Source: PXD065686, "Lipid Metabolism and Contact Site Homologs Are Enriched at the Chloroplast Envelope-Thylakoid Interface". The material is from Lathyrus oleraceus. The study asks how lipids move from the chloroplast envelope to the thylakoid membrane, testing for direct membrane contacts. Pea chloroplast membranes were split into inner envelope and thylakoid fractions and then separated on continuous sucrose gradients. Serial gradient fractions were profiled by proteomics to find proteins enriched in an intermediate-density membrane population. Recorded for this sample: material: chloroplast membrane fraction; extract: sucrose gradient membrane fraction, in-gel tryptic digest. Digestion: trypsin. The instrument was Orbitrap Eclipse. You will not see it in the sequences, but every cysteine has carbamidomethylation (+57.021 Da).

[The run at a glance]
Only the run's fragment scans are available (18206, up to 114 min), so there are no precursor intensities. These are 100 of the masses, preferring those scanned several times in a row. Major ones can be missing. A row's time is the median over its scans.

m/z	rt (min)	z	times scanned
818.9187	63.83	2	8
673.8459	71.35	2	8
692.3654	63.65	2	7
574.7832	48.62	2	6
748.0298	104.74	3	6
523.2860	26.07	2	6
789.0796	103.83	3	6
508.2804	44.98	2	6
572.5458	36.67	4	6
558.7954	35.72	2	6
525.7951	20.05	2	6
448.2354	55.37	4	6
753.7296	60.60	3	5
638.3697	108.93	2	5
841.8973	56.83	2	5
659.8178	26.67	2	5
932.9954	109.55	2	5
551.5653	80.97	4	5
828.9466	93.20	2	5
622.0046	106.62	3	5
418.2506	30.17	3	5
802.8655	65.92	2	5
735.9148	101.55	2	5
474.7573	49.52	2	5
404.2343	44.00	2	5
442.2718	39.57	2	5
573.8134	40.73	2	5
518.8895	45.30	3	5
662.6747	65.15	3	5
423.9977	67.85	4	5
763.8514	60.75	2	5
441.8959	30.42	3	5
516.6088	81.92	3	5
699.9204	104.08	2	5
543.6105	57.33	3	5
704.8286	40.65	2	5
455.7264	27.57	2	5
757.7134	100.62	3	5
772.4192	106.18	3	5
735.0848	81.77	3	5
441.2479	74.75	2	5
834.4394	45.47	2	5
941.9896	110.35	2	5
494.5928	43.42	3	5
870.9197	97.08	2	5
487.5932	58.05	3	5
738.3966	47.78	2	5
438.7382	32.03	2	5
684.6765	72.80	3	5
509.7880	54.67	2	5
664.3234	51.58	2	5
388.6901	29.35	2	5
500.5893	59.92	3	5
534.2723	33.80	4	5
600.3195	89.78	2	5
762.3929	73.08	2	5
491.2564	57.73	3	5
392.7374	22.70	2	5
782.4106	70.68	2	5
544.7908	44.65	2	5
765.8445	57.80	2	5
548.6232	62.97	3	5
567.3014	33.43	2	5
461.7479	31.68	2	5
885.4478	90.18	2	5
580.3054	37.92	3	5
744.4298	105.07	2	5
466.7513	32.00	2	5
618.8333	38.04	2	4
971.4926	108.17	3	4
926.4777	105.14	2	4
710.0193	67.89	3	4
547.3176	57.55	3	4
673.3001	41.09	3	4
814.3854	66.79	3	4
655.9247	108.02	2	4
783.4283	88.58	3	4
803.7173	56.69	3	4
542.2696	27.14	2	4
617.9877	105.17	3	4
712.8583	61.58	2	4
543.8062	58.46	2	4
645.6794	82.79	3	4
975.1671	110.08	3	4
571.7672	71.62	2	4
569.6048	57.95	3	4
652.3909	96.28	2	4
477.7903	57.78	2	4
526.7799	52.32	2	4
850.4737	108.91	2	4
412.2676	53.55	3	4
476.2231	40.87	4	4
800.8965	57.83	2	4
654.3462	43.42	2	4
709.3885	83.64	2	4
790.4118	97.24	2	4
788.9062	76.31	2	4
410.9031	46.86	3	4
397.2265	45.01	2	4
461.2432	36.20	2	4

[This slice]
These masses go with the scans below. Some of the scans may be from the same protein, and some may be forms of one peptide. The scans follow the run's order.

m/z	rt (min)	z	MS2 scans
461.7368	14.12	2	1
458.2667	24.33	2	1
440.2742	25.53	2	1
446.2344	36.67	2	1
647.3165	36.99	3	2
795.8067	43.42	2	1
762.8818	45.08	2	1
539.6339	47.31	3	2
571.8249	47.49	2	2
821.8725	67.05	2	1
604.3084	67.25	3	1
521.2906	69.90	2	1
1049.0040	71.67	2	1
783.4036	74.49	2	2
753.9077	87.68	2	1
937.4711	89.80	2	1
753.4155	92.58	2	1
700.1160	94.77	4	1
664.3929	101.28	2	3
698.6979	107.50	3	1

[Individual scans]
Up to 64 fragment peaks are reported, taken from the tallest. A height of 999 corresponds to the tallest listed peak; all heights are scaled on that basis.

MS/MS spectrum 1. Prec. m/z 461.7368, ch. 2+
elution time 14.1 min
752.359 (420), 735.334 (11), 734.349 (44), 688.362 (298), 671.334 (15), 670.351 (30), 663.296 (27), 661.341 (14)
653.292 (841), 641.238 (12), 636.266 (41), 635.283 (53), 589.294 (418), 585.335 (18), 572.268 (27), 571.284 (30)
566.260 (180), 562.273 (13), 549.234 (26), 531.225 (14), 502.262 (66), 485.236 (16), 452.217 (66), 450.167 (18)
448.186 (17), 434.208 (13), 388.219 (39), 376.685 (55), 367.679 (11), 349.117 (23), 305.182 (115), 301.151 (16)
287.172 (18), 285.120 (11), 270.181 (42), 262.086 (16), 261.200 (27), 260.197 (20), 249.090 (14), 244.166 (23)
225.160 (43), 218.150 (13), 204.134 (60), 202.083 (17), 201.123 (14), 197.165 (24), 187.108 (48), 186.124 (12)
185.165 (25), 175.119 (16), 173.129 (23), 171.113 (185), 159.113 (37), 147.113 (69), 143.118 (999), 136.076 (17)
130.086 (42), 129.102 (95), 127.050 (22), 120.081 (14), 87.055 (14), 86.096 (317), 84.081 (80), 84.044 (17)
Peptide call: GLVSNM[Oxidation]TGK
Confidence: very strong
Source protein: DUF1995 domain-containing protein (KIW84_057013, A0A9D4X4Q5)
Fragment assignments:
84.081 immonium K-NH3
86.096 immonium L/I
87.055 immonium N
129.102 y1-H2O
130.086 y1-NH3
143.118 a2
147.113 y1
171.113 b2
186.124 y2-H2O
187.108 y2-NH3
202.083 int SN
204.134 y2
249.090 int M[Oxidation]T
262.086 int NM[Oxidation]
270.181 b3
287.172 y3-H2O
301.151 int VSN
305.182 y3
349.117 int SNM[Oxidation]
367.679 y7-H2O^2
376.685 y7^2
388.219 y4-CH4SO
434.208 y4-H2O
448.186 int VSNM[Oxidation]
450.167 int SNM[Oxidation]T
452.217 y4
502.262 y5-CH4SO
549.234 y5-NH3
566.260 y5
589.294 y6-CH4SO
635.283 y6-H2O
636.266 y6-NH3
653.292 y6
688.362 y7-CH4SO
734.349 y7-H2O
735.334 y7-NH3
752.359 y7

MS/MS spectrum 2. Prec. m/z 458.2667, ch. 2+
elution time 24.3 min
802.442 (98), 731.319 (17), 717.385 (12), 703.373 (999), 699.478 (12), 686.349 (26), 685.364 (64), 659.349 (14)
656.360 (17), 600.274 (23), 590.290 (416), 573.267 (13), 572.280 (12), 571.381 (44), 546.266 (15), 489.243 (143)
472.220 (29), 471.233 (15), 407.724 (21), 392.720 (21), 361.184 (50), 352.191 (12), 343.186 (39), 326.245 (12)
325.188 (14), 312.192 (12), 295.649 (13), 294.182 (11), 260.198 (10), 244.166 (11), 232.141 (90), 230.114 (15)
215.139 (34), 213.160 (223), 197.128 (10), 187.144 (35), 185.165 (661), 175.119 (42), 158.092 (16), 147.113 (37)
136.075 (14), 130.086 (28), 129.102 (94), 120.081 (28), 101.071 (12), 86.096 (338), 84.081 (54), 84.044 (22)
Peptide call: LVLTQEGR
Confidence: very strong
Source protein: Methyltransferase type 11 domain-containing protein (KIW84_035182, A0A9D4Y325)
Fragment assignments:
84.044 immonium E-H2O
86.096 immonium L/I
101.071 immonium Q
158.092 y1-NH3
175.119 y1
185.165 a2
187.144 int LT-CO
197.128 int LT-H2O
213.160 b2
215.139 int LT
230.114 int TQ
232.141 y2
295.649 y5^2
326.245 b3
343.186 y6-H2O^2
352.191 y6^2
361.184 y3
392.720 y7-H2O^2
471.233 y4-H2O
472.220 y4-NH3
489.243 y4
572.280 y5-H2O
573.267 y5-NH3
590.290 y5
685.364 y6-H2O
686.349 y6-NH3
703.373 y6
802.442 y7

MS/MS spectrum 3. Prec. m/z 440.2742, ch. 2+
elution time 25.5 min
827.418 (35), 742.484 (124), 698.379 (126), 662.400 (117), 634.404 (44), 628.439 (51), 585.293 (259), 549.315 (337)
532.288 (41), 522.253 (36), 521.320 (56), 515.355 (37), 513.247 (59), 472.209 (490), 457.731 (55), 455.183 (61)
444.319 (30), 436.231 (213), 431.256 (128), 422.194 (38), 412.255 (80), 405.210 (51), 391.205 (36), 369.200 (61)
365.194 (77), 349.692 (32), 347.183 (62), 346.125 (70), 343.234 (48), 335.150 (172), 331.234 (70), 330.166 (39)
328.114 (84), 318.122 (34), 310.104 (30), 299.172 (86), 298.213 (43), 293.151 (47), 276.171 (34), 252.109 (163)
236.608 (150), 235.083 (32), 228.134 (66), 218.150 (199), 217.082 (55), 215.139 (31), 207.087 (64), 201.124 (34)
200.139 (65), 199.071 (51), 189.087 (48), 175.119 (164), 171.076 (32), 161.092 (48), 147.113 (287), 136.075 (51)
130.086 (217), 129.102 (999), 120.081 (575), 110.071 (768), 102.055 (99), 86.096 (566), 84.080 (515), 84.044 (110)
Peptide call: HNLALLAK
Confidence: very strong
Source protein: Uncharacterized protein (KIW84_043268, A0A9D5AUG2)
Fragment assignments:
84.080 immonium K-NH3
86.096 immonium L/I
110.071 immonium H
129.102 y1-H2O
130.086 y1-NH3
147.113 y1
200.139 y2-H2O
201.124 y2-NH3
218.150 y2
235.083 b2-NH3
252.109 b2
298.213 int LAL
299.172 int NLA
331.234 y3
347.183 b3-H2O
365.194 b3
412.255 int NLAL
436.231 b4
444.319 y4
515.355 y5
521.320 a5
532.288 b5-NH3
549.315 b5
628.439 y6
634.404 a6
662.400 b6
742.484 y7
Likely interfering peptide: FKESELIHCR (3+, m/z 440.22): y1 175.119, b2 276.171, y2 335.150, y3 472.209, y4 585.293, y5 698.379, y6 827.418

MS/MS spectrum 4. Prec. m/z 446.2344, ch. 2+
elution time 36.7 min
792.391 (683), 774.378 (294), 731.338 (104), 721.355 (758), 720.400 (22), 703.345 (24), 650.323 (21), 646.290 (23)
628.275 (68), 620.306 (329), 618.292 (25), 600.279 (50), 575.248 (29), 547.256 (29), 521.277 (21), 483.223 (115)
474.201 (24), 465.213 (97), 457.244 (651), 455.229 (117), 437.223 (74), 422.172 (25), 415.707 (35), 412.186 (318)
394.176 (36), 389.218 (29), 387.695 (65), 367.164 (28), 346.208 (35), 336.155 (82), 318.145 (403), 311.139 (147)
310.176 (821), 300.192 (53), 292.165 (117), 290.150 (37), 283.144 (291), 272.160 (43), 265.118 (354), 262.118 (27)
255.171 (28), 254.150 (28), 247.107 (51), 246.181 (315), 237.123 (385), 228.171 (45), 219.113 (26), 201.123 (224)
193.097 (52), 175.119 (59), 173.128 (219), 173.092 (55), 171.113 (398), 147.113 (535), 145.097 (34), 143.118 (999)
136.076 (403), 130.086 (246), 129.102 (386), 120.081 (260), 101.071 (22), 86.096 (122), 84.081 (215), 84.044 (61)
Peptide call: VATYFYK
Confidence: very strong
Source protein: Retention in endoplasmic reticulum protein 1 (KIW84_057145, A0A9D5ANF8)
Fragment assignments:
84.081 immonium K-NH3
120.081 immonium F
129.102 y1-H2O
130.086 y1-NH3
136.076 immonium Y
143.118 a2
145.097 int AT-CO
147.113 y1
171.113 b2
173.092 int AT
237.123 int TY-CO
247.107 int TY-H2O
254.150 b3-H2O
265.118 int TY
272.160 b3
283.144 int YF-CO
292.165 y2-H2O
310.176 y2
311.139 int YF
318.145 int ATY-H2O
336.155 int ATY
387.695 y6-H2O^2
394.176 int TYF-H2O
412.186 int TYF
457.244 y3
474.201 int YFY
483.223 int ATYF
575.248 int TYFY
620.306 y4
703.345 y5-H2O
721.355 y5
774.378 y6-H2O
792.391 y6

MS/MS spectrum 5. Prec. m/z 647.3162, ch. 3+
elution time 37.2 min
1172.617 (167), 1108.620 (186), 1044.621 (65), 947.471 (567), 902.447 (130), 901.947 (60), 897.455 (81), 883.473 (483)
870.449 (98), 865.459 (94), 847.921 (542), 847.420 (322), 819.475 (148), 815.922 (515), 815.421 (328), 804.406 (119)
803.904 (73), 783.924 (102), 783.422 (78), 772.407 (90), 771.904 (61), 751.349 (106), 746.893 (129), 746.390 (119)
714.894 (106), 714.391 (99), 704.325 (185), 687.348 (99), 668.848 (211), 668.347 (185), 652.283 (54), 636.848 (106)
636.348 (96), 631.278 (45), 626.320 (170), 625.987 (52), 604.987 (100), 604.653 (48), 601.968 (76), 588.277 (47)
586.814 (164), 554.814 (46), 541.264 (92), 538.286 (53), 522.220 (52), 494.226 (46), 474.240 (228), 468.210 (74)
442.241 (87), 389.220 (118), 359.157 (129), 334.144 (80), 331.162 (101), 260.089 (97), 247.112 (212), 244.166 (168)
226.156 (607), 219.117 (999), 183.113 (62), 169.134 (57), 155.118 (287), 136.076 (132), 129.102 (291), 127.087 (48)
Peptide call: M[Oxidation]VSDGVYPKPVVM[Dioxidation]MNPK
Confidence: weak
Could also be: M[Oxidation]VSDGVYPKPVVMM[Dioxidation]NPK (weak)
Localization is not certain.
Source protein: DUF1995 domain-containing protein (KIW84_057013, A0A9D4X4Q5)
Fragment assignments (top candidate):
129.102 y1-H2O
136.076 immonium Y
183.113 b2-CH4SO
219.117 a2
226.156 y2-H2O
244.166 y2
247.112 b2
260.089 int SDG
334.144 b3
359.157 int VSDG
389.220 int YPK
474.240 y8^2
538.286 y9^2
541.264 b6-CH4SO
586.814 y10^2
625.987 prec-CH4SO^3
652.283 y5
668.347 y11^2
668.848 y11^2 13C
704.325 b7-CH4SO
746.390 y13^2
746.893 y13^2 13C
751.349 y6
803.904 y14^2
804.406 y14^2 13C
847.420 y15^2
847.921 y15^2 13C
947.471 y8
1172.617 y10

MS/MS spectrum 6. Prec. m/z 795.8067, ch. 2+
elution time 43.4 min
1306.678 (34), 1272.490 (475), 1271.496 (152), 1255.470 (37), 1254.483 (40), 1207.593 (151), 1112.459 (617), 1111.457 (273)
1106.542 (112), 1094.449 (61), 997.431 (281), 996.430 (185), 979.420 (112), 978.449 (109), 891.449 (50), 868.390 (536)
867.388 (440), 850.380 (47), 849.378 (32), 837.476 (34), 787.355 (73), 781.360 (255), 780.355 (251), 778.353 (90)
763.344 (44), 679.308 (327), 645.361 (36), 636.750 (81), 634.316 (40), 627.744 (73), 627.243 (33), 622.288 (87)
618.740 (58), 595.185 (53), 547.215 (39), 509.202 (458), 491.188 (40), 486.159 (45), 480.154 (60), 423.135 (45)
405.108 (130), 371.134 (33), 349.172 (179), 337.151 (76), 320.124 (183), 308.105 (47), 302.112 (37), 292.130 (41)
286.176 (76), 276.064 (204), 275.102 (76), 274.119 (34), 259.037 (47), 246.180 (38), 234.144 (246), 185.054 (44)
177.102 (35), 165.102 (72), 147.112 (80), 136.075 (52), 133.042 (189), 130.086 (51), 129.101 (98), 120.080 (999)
Peptide call: DGFCDESTGLCDSK
Confidence: very strong
Source protein: Thylakoid lumenal protein TL20.3, chloroplastic (KIW84_025236, A0A9D4YLC0)
Fragment assignments:
120.080 immonium F
129.101 y1-H2O
130.086 y1-NH3
133.042 immonium C(cam)
147.112 y1
234.144 y2
276.064 int CD
292.130 a3
302.112 b3-H2O
308.105 int FC
320.124 b3
349.172 y3
405.108 int CDE
423.135 int FCD
480.154 b4
491.188 y4-H2O
509.202 y4
595.185 b5
622.288 y5
627.243 y11-H2O^2
679.308 y6
780.355 y7
781.360 y7 13C
849.378 y8-H2O
867.388 y8
996.430 y9
1111.457 y10
1271.496 y11

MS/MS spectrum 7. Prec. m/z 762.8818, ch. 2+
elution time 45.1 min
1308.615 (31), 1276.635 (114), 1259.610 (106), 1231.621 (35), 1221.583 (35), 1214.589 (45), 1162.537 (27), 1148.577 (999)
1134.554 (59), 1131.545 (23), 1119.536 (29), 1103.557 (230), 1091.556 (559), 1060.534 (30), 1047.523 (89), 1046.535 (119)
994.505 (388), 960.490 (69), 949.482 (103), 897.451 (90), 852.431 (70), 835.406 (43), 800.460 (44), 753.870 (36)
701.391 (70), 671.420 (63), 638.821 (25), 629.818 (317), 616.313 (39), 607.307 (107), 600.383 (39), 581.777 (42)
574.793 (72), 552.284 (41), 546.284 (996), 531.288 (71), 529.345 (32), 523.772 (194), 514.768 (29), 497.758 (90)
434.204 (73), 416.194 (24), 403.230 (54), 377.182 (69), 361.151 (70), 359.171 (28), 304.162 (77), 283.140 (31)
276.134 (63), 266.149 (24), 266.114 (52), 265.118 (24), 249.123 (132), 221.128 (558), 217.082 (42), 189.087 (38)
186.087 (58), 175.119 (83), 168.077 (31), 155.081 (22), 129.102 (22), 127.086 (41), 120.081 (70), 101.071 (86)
Peptide call: none found

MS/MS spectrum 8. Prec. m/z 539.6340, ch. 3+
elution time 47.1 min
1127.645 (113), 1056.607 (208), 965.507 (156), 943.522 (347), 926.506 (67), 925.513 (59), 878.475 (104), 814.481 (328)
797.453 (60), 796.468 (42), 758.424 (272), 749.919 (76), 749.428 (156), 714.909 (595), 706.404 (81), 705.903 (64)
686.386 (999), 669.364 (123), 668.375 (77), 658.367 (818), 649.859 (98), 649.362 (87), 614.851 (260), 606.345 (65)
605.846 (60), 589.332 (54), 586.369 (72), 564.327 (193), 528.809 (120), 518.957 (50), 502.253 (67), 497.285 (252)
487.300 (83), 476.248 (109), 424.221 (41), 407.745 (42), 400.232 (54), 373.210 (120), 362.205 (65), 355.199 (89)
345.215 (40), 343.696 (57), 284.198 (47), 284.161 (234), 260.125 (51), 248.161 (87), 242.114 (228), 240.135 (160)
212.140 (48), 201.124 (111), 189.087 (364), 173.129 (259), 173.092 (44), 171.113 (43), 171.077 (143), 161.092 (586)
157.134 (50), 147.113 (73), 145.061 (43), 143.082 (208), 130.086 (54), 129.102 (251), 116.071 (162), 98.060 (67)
Peptide call: TSLSTALEKPLNNTK
Confidence: very strong
Source protein: DUF1995 domain-containing protein (KIW84_057013, A0A9D4X4Q5)
Fragment assignments:
116.071 y2-NH3^2
129.102 y1-H2O
130.086 y1-NH3
147.113 y1
161.092 a2
171.077 b2-H2O
173.092 y3-NH3^2
189.087 b2
242.114 int STA-H2O
248.161 y2
260.125 int STA
284.161 b3-H2O
343.696 y6^2
355.199 int EKP
362.205 y3
373.210 int LSTA
407.745 y7^2
476.248 y4
528.809 y9^2
564.327 y10^2
589.332 y5
605.846 y11-H2O^2
606.345 y11-H2O^2 13C
614.851 y11^2
649.362 y12-H2O^2
649.859 y12-NH3^2
658.367 y12^2
668.375 y6-H2O
669.364 y6-NH3
686.386 y6
705.903 y13-H2O^2
706.404 y13-H2O^2 13C
714.909 y13^2
758.424 y14^2
796.468 y7-H2O
797.453 y7-NH3
814.481 y7
925.513 y8-H2O
943.522 y8
1056.607 y9
1127.645 y10
Likely interfering peptide: ISEYVAQLR (2+, m/z 539.80): b2 201.124, y4 487.300, y5 586.369, y6 749.428, y7 878.475, y8 965.507

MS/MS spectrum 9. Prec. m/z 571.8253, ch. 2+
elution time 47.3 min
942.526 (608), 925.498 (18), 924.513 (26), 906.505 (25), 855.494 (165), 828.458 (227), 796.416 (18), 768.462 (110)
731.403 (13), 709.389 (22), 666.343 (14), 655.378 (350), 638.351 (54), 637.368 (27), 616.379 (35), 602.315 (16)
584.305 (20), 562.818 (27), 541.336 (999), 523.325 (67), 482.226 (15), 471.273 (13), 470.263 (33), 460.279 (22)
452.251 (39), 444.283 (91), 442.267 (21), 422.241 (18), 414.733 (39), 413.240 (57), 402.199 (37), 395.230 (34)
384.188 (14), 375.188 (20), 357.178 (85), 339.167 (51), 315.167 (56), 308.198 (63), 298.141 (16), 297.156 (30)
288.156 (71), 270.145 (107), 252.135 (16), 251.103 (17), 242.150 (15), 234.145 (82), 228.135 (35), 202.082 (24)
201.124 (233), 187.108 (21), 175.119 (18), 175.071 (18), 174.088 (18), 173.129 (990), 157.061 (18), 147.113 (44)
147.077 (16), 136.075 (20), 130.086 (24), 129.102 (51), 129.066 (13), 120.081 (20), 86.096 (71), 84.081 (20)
Peptide call: SLSSLNPPISK
Confidence: very strong
Source protein: DUF1995 domain-containing protein (KIW84_057013, A0A9D4X4Q5)
Fragment assignments:
84.081 immonium K-NH3
86.096 immonium L/I
129.102 y1-H2O
130.086 y1-NH3
147.077 int SS-CO
147.113 y1
157.061 int SS-H2O
173.129 a2
175.071 int SS
201.124 b2
228.135 int LN
234.145 y2
270.145 b3-H2O
288.156 b3
297.156 int SLN-H2O
308.198 int PPI
315.167 int SLN
357.178 b4-H2O
375.188 b4
395.230 int PPIS
402.199 int SSLN
422.241 int LNPP
444.283 y4
470.263 b5-H2O
523.325 y5-H2O
541.336 y5
562.818 prec-H2O^2
584.305 b6-H2O
602.315 b6
637.368 y6-H2O
638.351 y6-NH3
655.378 y6
768.462 y7
796.416 b8
855.494 y8
924.513 y9-H2O
925.498 y9-NH3
942.526 y9

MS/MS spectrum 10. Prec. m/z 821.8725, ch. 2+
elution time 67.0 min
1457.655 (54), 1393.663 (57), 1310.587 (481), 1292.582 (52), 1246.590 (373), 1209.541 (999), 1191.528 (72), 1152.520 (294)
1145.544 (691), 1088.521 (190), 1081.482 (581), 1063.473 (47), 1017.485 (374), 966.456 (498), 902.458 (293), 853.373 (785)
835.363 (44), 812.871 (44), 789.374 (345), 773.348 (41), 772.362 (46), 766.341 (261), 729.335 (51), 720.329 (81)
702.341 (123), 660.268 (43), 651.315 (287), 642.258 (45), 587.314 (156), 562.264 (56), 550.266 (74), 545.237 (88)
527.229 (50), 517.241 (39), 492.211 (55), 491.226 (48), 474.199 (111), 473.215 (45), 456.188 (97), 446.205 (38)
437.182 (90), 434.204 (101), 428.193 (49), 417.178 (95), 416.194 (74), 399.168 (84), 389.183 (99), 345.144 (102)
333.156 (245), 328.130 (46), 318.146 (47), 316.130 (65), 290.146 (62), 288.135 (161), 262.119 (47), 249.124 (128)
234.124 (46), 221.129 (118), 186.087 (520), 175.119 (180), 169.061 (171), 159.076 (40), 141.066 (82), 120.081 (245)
Peptide call: ANFTGADLSDTLM[Oxidation]DR
Confidence: very strong
Source protein: Thylakoid lumenal protein TL20.3, chloroplastic (KIW84_025236, A0A9D4YLC0)
Fragment assignments:
120.081 immonium F
141.066 int TG-H2O
159.076 int TG
169.061 b2-NH3
175.119 y1
186.087 b2
221.129 int FT-CO
234.124 int NF-CO
249.124 int FT
262.119 int NF
290.146 y2
316.130 b3-NH3
333.156 b3
416.194 b4-H2O
417.178 b4-NH3
434.204 b4
437.182 y3
473.215 b5-H2O
474.199 b5-NH3
491.226 b5
545.237 b6-NH3
550.266 y4
562.264 b6
587.314 y5-CH4SO
651.315 y5
660.268 b7-NH3
702.341 y6-CH4SO
720.329 y13-H2O^2
729.335 y13^2
766.341 y6
772.362 b8-H2O
773.348 b8-NH3
789.374 y7-CH4SO
812.871 prec-H2O^2
835.363 y7-H2O
853.373 y7
902.458 y8-CH4SO
966.456 y8
1017.485 y9-CH4SO
1063.473 y9-H2O
1081.482 y9
1088.521 y10-CH4SO
1145.544 y11-CH4SO
1152.520 y10
1191.528 y11-H2O
1209.541 y11
1246.590 y12-CH4SO
1292.582 y12-H2O
1310.587 y12
1393.663 y13-CH4SO
1457.655 y13

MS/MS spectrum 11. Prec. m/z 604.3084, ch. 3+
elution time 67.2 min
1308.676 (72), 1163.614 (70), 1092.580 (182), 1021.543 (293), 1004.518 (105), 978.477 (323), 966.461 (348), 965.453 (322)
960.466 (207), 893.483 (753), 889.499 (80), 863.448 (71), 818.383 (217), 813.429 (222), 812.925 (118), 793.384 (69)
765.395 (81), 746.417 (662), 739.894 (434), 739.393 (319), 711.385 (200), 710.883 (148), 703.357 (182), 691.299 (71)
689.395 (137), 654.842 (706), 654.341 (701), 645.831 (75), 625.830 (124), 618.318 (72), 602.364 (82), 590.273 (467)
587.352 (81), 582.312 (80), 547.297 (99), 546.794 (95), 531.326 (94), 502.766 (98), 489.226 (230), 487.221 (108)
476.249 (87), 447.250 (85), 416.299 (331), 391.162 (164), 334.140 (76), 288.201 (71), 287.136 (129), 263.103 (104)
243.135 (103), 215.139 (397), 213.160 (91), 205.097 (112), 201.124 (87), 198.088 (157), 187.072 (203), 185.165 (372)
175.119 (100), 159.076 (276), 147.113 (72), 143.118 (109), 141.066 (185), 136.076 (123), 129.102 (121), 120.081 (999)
Peptide call: GEFGIGSAAQFGSADLRK
Confidence: very strong
Source protein: Thylakoid lumenal protein TL20.3, chloroplastic (KIW84_025236, A0A9D4YLC0)
Fragment assignments:
120.081 immonium F
129.102 y1-H2O
147.113 y1
159.076 a2
187.072 b2
205.097 int FG
287.136 int GSAA
334.140 b3
391.162 b4
416.299 y3
447.250 y8^2
502.766 y9-NH3^2
531.326 y4
546.794 y10^2
547.297 y10^2 13C
582.312 y11^2
602.364 y5
625.830 y12^2
645.831 y13-NH3^2
654.341 y13^2
654.842 y13^2 13C
689.395 y6
710.883 y14^2
711.385 y14^2 13C
739.393 y15^2
739.894 y15^2 13C
746.417 y7
812.925 y16^2
813.429 y16^2 13C
893.483 y8
1004.518 y9-NH3
1021.543 y9
1092.580 y10
1163.614 y11

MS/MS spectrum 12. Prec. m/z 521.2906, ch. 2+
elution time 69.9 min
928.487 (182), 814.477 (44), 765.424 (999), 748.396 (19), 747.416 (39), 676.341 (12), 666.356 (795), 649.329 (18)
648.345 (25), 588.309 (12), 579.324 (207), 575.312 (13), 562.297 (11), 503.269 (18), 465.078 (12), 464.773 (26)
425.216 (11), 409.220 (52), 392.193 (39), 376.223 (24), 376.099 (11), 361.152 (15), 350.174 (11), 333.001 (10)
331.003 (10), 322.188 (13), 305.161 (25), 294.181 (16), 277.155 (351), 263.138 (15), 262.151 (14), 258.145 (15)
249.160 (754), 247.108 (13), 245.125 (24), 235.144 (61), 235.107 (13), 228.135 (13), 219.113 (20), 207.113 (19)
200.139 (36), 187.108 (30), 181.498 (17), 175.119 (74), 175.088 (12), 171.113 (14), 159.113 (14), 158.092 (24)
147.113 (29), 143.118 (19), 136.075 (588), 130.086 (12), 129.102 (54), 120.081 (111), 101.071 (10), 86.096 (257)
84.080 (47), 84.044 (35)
Peptide call: LYVSGLSFR
Confidence: very strong
Source protein: RRM domain-containing protein (KIW84_013438, A0A9D5BK45)
Fragment assignments:
86.096 immonium L/I
120.081 immonium F
136.075 immonium Y
143.118 int GL-CO
158.092 y1-NH3
159.113 int VS-CO
171.113 int GL
175.119 y1
187.108 int VS
207.113 int SF-CO
235.107 int SF
235.144 int YV-CO
249.160 a2
258.145 int SGL
263.138 int YV
277.155 b2
305.161 y2-NH3
322.188 y2
376.223 b3
392.193 y3-NH3
409.220 y3
562.297 y5-NH3
579.324 y5
648.345 y6-H2O
649.329 y6-NH3
666.356 y6
747.416 y7-H2O
748.396 y7-NH3
765.424 y7
928.487 y8

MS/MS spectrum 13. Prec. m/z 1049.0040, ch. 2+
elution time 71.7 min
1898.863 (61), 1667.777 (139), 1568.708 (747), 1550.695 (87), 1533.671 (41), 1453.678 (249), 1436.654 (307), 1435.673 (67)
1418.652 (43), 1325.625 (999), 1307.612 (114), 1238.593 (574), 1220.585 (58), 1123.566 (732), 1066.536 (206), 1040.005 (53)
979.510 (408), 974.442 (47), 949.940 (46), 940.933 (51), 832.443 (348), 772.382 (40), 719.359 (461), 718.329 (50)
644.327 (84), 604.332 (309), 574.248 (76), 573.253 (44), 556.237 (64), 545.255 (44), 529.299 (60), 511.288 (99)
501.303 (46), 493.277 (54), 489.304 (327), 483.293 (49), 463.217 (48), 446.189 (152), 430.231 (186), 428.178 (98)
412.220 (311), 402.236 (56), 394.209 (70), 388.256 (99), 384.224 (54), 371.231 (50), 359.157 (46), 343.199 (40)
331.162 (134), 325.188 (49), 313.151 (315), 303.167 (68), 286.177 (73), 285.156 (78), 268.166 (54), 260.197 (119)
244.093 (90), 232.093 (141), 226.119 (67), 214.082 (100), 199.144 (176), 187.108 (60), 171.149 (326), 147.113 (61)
Peptide call: VVSGSVDQSDGSFLDDTQLK
Confidence: very strong
Source protein: Ferredoxin (KIW84_074410, A0A9D4VU09)
Fragment assignments:
147.113 y1
171.149 a2
187.108 int VS
199.144 b2
214.082 int SGS-H2O
232.093 int SGS
244.093 int DQ
260.197 y2
268.166 b3-H2O
286.177 b3
325.188 b4-H2O
331.162 int VSGS
343.199 b4
359.157 int GSVD
371.231 y3-NH3
388.256 y3
402.236 a5
412.220 b5-H2O
430.231 b5
463.217 int SFLD
489.304 y4
501.303 a6
511.288 b6-H2O
529.299 b6
604.332 y5
644.327 b7
719.359 y6
772.382 b8
832.443 y7
940.933 y18-H2O^2
949.940 y18^2
974.442 b10
979.510 y8
1040.005 prec-H2O^2
1066.536 y9
1123.566 y10
1220.585 y11-H2O
1238.593 y11
1307.612 y12-H2O
1325.625 y12
1435.673 y13-H2O
1436.654 y13-NH3
1453.678 y13
1550.695 y14-H2O
1568.708 y14
1667.777 y15
1898.863 y18

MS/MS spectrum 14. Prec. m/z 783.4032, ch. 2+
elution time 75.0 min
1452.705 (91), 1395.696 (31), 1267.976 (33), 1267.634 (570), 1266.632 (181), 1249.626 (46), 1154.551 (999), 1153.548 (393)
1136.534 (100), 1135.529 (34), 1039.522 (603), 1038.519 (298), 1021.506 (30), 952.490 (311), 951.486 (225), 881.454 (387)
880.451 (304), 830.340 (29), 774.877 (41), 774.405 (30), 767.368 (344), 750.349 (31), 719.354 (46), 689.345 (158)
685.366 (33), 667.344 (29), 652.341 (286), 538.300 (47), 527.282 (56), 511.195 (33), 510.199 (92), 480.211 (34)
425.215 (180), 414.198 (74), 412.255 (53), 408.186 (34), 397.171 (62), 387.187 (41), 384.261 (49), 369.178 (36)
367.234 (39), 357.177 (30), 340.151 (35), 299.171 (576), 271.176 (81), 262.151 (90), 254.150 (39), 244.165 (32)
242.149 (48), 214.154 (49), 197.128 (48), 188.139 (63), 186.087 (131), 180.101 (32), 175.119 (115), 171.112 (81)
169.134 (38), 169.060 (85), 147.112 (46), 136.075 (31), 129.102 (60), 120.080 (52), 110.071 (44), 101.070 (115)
Peptide call: VAQLDNREAM[Oxidation]FVR picked at isotope +1
Confidence: very weak
Source protein: Uncharacterized protein (KIW84_072753, A0A9D4VMN7), if the peptide is right
Fragment assignments:
101.070 immonium Q
120.080 immonium F
171.112 b2
175.119 y1
271.176 a3
299.171 b3
357.177 int QLD
384.261 a4
412.255 b4
527.282 b5
750.349 y6-H2O
1038.519 y8
1039.522 y8 13C
1135.529 y9-H2O
1136.534 y9-NH3
1153.548 y9
1154.551 y9 13C
1266.632 y10
1267.634 y10 13C

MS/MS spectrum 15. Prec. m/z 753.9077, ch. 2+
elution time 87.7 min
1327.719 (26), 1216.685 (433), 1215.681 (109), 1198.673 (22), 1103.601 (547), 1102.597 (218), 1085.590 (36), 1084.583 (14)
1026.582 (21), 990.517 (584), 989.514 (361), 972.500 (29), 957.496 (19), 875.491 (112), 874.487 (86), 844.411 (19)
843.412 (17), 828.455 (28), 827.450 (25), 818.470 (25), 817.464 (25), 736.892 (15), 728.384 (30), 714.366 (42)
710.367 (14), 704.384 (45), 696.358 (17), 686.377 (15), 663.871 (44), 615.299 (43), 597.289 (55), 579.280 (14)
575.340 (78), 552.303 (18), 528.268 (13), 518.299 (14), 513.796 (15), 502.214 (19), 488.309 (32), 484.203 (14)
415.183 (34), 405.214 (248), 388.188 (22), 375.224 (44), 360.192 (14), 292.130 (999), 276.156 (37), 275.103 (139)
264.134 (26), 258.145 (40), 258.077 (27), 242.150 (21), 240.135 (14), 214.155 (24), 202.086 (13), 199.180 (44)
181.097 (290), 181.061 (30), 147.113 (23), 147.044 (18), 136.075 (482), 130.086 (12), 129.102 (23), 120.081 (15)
Peptide call: YQIIN[Deamidated]GLESLVEK
Confidence: very strong
Source protein: Retention in endoplasmic reticulum protein 1 (KIW84_057145, A0A9D5ANF8)
Fragment assignments:
129.102 y1-H2O
130.086 y1-NH3
136.075 immonium Y
147.113 y1
214.155 int QI-CO
242.150 int QI
258.145 y2-H2O
264.134 a2
275.103 b2-NH3
276.156 y2
292.130 b2
375.224 y3
388.188 b3-NH3
405.214 b3
415.183 int N[Deamidated]GLE
488.309 y4
518.299 b4
575.340 y5
686.377 y6-H2O
704.384 y6
817.464 y7
818.470 y7 13C
874.487 y8
972.500 y9-NH3
989.514 y9
1084.583 y10-H2O
1102.597 y10
1215.681 y11

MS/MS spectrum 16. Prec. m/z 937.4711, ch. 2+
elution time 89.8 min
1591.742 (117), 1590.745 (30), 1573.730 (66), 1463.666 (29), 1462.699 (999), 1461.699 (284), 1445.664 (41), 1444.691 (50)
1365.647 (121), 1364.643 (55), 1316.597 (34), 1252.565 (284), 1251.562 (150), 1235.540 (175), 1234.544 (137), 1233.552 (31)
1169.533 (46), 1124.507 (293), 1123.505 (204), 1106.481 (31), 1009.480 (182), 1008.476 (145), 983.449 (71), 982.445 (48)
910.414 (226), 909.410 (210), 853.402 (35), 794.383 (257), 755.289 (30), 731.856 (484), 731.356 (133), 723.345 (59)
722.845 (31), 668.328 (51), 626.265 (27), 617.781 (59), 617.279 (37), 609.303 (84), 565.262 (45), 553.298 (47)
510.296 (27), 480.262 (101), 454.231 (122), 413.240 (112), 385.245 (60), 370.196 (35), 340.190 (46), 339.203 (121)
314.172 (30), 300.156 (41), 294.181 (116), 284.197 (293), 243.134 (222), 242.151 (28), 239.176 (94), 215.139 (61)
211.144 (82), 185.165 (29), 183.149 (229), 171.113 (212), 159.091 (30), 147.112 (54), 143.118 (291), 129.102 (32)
Peptide call: AVIEPIQDVDGQEWFK
Confidence: very strong
Source protein: Uncharacterized protein (KIW84_043268, A0A9D5AUG2)
Fragment assignments:
129.102 y1-H2O
143.118 a2
147.112 y1
159.091 immonium W
171.113 b2
183.149 int PI-CO
211.144 int PI
215.139 int IE-CO
242.151 int IQ
243.134 int IE
284.197 b3
294.181 y2
339.203 int PIQ
340.190 int IEP
385.245 a4
413.240 b4
454.231 int PIQD
480.262 y3
510.296 b5
553.298 int PIQDV
609.303 y4
617.279 y10-H2O^2
668.328 int PIQDVD
722.845 y12-NH3^2
731.356 y12^2
794.383 y6
909.410 y7
910.414 y7 13C
1008.476 y8
1009.480 y8 13C
1106.481 y9-NH3
1123.505 y9
1233.552 y10-H2O
1234.544 y10-NH3
1235.540 y10-NH3 13C
1251.562 y10
1364.643 y11
1461.699 y12
1573.730 y13-NH3
1590.745 y13

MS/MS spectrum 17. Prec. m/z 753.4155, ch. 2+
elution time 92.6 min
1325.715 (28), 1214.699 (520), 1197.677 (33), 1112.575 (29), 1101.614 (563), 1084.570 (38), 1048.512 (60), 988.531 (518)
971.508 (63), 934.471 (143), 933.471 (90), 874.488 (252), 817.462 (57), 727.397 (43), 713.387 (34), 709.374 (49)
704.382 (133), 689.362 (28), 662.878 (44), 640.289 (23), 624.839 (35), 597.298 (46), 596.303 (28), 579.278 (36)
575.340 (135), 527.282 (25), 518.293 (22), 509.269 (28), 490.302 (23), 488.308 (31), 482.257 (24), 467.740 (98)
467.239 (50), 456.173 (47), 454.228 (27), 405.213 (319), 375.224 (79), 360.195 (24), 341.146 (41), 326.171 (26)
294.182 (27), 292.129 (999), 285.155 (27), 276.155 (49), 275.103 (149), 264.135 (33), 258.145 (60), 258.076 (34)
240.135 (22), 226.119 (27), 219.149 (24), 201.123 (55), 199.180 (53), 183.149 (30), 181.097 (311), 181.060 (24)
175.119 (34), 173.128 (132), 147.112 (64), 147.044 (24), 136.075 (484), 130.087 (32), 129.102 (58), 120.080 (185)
Relative to scan 15, the neutral mass is about 0.98 Da lighter. The peaks in common include scan 15's y1, y2, y3, y4, y5, y6, y7 and y8. Shifted by that mass: scan 15's y9 to 988.531, y10 to 1101.614, y11 to 1214.699.
Peptide call: YQIINGLESLVEK
Confidence: very strong
Source protein: Retention in endoplasmic reticulum protein 1 (KIW84_057145, A0A9D5ANF8)
Fragment assignments:
129.102 y1-H2O
130.087 y1-NH3
136.075 immonium Y
147.112 y1
173.128 int SL-CO
201.123 int SL
258.145 y2-H2O
264.135 a2
275.103 b2-NH3
276.155 y2
285.155 int ING
292.129 b2
375.224 y3
405.213 b3
488.308 y4
490.302 a4
518.293 b4
575.340 y5
662.878 y12-H2O^2
689.362 b6
704.382 y6
817.462 y7
874.488 y8
971.508 y9-NH3
988.531 y9
1101.614 y10
1197.677 y11-NH3
1214.699 y11

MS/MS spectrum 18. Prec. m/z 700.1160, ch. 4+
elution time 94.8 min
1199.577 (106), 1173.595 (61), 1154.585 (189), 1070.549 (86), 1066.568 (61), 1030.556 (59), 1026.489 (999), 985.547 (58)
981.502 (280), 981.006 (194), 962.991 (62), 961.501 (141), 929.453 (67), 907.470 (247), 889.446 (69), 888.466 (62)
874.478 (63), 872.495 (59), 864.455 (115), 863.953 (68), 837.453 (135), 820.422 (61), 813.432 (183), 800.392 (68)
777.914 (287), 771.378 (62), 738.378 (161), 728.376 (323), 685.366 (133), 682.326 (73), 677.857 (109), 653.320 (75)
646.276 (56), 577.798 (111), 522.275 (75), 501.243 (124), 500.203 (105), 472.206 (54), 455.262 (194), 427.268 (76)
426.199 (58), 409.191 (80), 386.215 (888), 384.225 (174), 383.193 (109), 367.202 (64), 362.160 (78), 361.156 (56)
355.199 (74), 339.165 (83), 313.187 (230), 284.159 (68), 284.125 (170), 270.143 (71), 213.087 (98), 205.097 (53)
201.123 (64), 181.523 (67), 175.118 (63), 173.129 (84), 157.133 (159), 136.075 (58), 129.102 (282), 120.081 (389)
Peptide call: ALQAAPDAVFSTAVTSLKPEDALDPNR
Confidence: very strong
Source protein: 3-deoxy-manno-octulosonate cytidylyltransferase (KIW84_056404, A0A9D5AMJ8)
Fragment assignments:
120.081 immonium F
157.133 a2
173.129 int VT-CO
175.118 y1
201.123 int VT
213.087 int PD
284.125 int APD
313.187 b3
355.199 int KPE
367.202 b4-NH3
383.193 int PDAV
384.225 b4
386.215 y3
427.268 a5
455.262 b5
501.243 y4
577.798 y10^2
677.857 y12^2
685.366 y6
728.376 y13^2
738.378 b8
777.914 y14^2
800.392 y7
813.432 y15^2
820.422 b9-NH3
837.453 b9
863.953 y16^2
864.455 y16^2 13C
907.470 y17^2
981.006 y18^2
981.502 y18^2 13C
1026.489 y9
1154.585 y10

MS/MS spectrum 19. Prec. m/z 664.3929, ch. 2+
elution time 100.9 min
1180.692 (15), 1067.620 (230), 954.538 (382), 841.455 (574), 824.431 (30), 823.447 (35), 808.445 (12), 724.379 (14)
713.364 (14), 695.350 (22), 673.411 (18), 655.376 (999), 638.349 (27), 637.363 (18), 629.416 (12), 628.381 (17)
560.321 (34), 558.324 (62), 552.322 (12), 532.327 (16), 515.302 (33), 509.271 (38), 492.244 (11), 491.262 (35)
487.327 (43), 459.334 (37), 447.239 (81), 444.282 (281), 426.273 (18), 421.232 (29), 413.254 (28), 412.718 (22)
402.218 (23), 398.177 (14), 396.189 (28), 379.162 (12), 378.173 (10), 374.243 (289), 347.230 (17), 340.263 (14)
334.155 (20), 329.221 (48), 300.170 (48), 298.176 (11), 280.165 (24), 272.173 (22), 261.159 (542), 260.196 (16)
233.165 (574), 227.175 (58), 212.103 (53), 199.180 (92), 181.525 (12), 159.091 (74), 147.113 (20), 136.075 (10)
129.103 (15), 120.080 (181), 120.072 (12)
Peptide call: FLILWPNPSLK
Confidence: very strong
Source protein: DUF1995 domain-containing protein (KIW84_057013, A0A9D4X4Q5)
Fragment assignments:
120.080 immonium F
129.103 y1-H2O
147.113 y1
159.091 immonium W
199.180 int LI-CO
212.103 int PN
227.175 int LI
233.165 a2
260.196 y2
261.159 b2
272.173 int LW-CO
280.165 int PSL-H2O
298.176 int PSL
300.170 int LW
329.221 y3-H2O
347.230 y3
374.243 b3
396.189 int PNPS
412.718 y7-NH3^2
413.254 int ILW
421.232 y7^2
426.273 y4-H2O
444.282 y4
459.334 a4
487.327 b4
509.271 int PNPSL
558.324 y5
637.363 y6-H2O
638.349 y6-NH3
655.376 y6
673.411 b5
823.447 y7-H2O
824.431 y7-NH3
841.455 y7
954.538 y8
1067.620 y9

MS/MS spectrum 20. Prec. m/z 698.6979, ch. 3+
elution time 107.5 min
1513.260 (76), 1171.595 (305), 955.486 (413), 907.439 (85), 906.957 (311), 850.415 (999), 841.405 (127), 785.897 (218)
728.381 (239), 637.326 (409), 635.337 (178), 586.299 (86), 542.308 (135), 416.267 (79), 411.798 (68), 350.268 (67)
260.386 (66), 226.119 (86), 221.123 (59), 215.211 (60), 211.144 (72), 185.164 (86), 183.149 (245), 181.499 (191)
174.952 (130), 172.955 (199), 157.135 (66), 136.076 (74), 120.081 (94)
Peptide call: LAPIEDWADLWRPDLAGR
Confidence: strong
Source protein: Uncharacterized protein (KIW84_043268, A0A9D5AUG2)
Fragment assignments:
157.135 a2
183.149 int PI-CO
211.144 int PI
416.267 y4
542.308 y9^2
635.337 y11^2
637.326 y16^3
728.381 y12^2
785.897 y13^2
841.405 y14-H2O^2
850.415 y14^2
906.957 y15^2
955.486 y16^2

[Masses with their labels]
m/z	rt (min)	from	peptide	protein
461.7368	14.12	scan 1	GLVSNM[Oxidation]TGK	DUF1995 domain-containing protein (A0A9D4X4Q5)
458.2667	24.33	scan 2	LVLTQEGR	Methyltransferase type 11 domain-containing protein (A0A9D4Y325)
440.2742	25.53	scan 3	HNLALLAK	Uncharacterized protein (A0A9D5AUG2)
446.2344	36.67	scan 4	VATYFYK	Retention in endoplasmic reticulum protein 1 (A0A9D5ANF8)
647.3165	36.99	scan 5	M[Oxidation]VSDGVYPKPVVM[Dioxidation]MNPK (site uncertain)	DUF1995 domain-containing protein (A0A9D4X4Q5)
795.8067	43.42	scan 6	DGFCDESTGLCDSK	Thylakoid lumenal protein TL20.3, chloroplastic (A0A9D4YLC0)
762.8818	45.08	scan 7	unassigned	-
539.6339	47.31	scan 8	TSLSTALEKPLNNTK	DUF1995 domain-containing protein (A0A9D4X4Q5)
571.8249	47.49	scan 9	SLSSLNPPISK	DUF1995 domain-containing protein (A0A9D4X4Q5)
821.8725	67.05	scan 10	ANFTGADLSDTLM[Oxidation]DR	Thylakoid lumenal protein TL20.3, chloroplastic (A0A9D4YLC0)
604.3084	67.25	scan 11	GEFGIGSAAQFGSADLRK	Thylakoid lumenal protein TL20.3, chloroplastic (A0A9D4YLC0)
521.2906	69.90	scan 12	LYVSGLSFR	RRM domain-containing protein (A0A9D5BK45)
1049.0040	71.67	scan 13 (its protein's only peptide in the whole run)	VVSGSVDQSDGSFLDDTQLK	Ferredoxin (A0A9D4VU09) (rests on one peptide)
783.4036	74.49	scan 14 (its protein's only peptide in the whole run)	VAQLDNREAM[Oxidation]FVR picked at isotope +1 (only a guess)	Uncharacterized protein (A0A9D4VMN7), if the peptide is right (rests on one peptide)
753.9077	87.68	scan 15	YQIIN[Deamidated]GLESLVEK	Retention in endoplasmic reticulum protein 1 (A0A9D5ANF8)
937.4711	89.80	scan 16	AVIEPIQDVDGQEWFK	Uncharacterized protein (A0A9D5AUG2)
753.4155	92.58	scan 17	YQIINGLESLVEK	Retention in endoplasmic reticulum protein 1 (A0A9D5ANF8)
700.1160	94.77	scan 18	ALQAAPDAVFSTAVTSLKPEDALDPNR	3-deoxy-manno-octulosonate cytidylyltransferase (A0A9D5AMJ8)
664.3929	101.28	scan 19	FLILWPNPSLK	DUF1995 domain-containing protein (A0A9D4X4Q5)
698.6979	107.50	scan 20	LAPIEDWADLWRPDLAGR	Uncharacterized protein (A0A9D5AUG2)

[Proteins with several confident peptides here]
- Scans 1, 5, 8, 9 and 19: 5 peptides of DUF1995 domain-containing protein (KIW84_057013, A0A9D4X4Q5). These scans cover residues 70-80, 89-103, 154-164, 216-232 and 335-343 of its 344 residues.
- Scans 3, 16 and 20: 3 peptides of Uncharacterized protein (KIW84_043268, A0A9D5AUG2). These scans cover residues 237-252, 300-317 and 357-364 of its 551 residues.
- Scans 4, 15 and 17: 2 peptides of Retention in endoplasmic reticulum protein 1 (KIW84_057145, A0A9D5ANF8). These scans cover residues 275-281 and 341-353 of its 393 residues.
- Scans 6, 10 and 11: 3 peptides of Thylakoid lumenal protein TL20.3, chloroplastic (KIW84_025236, A0A9D4YLC0). These scans cover residues 82-99, 140-154 and 248-261 of its 261 residues.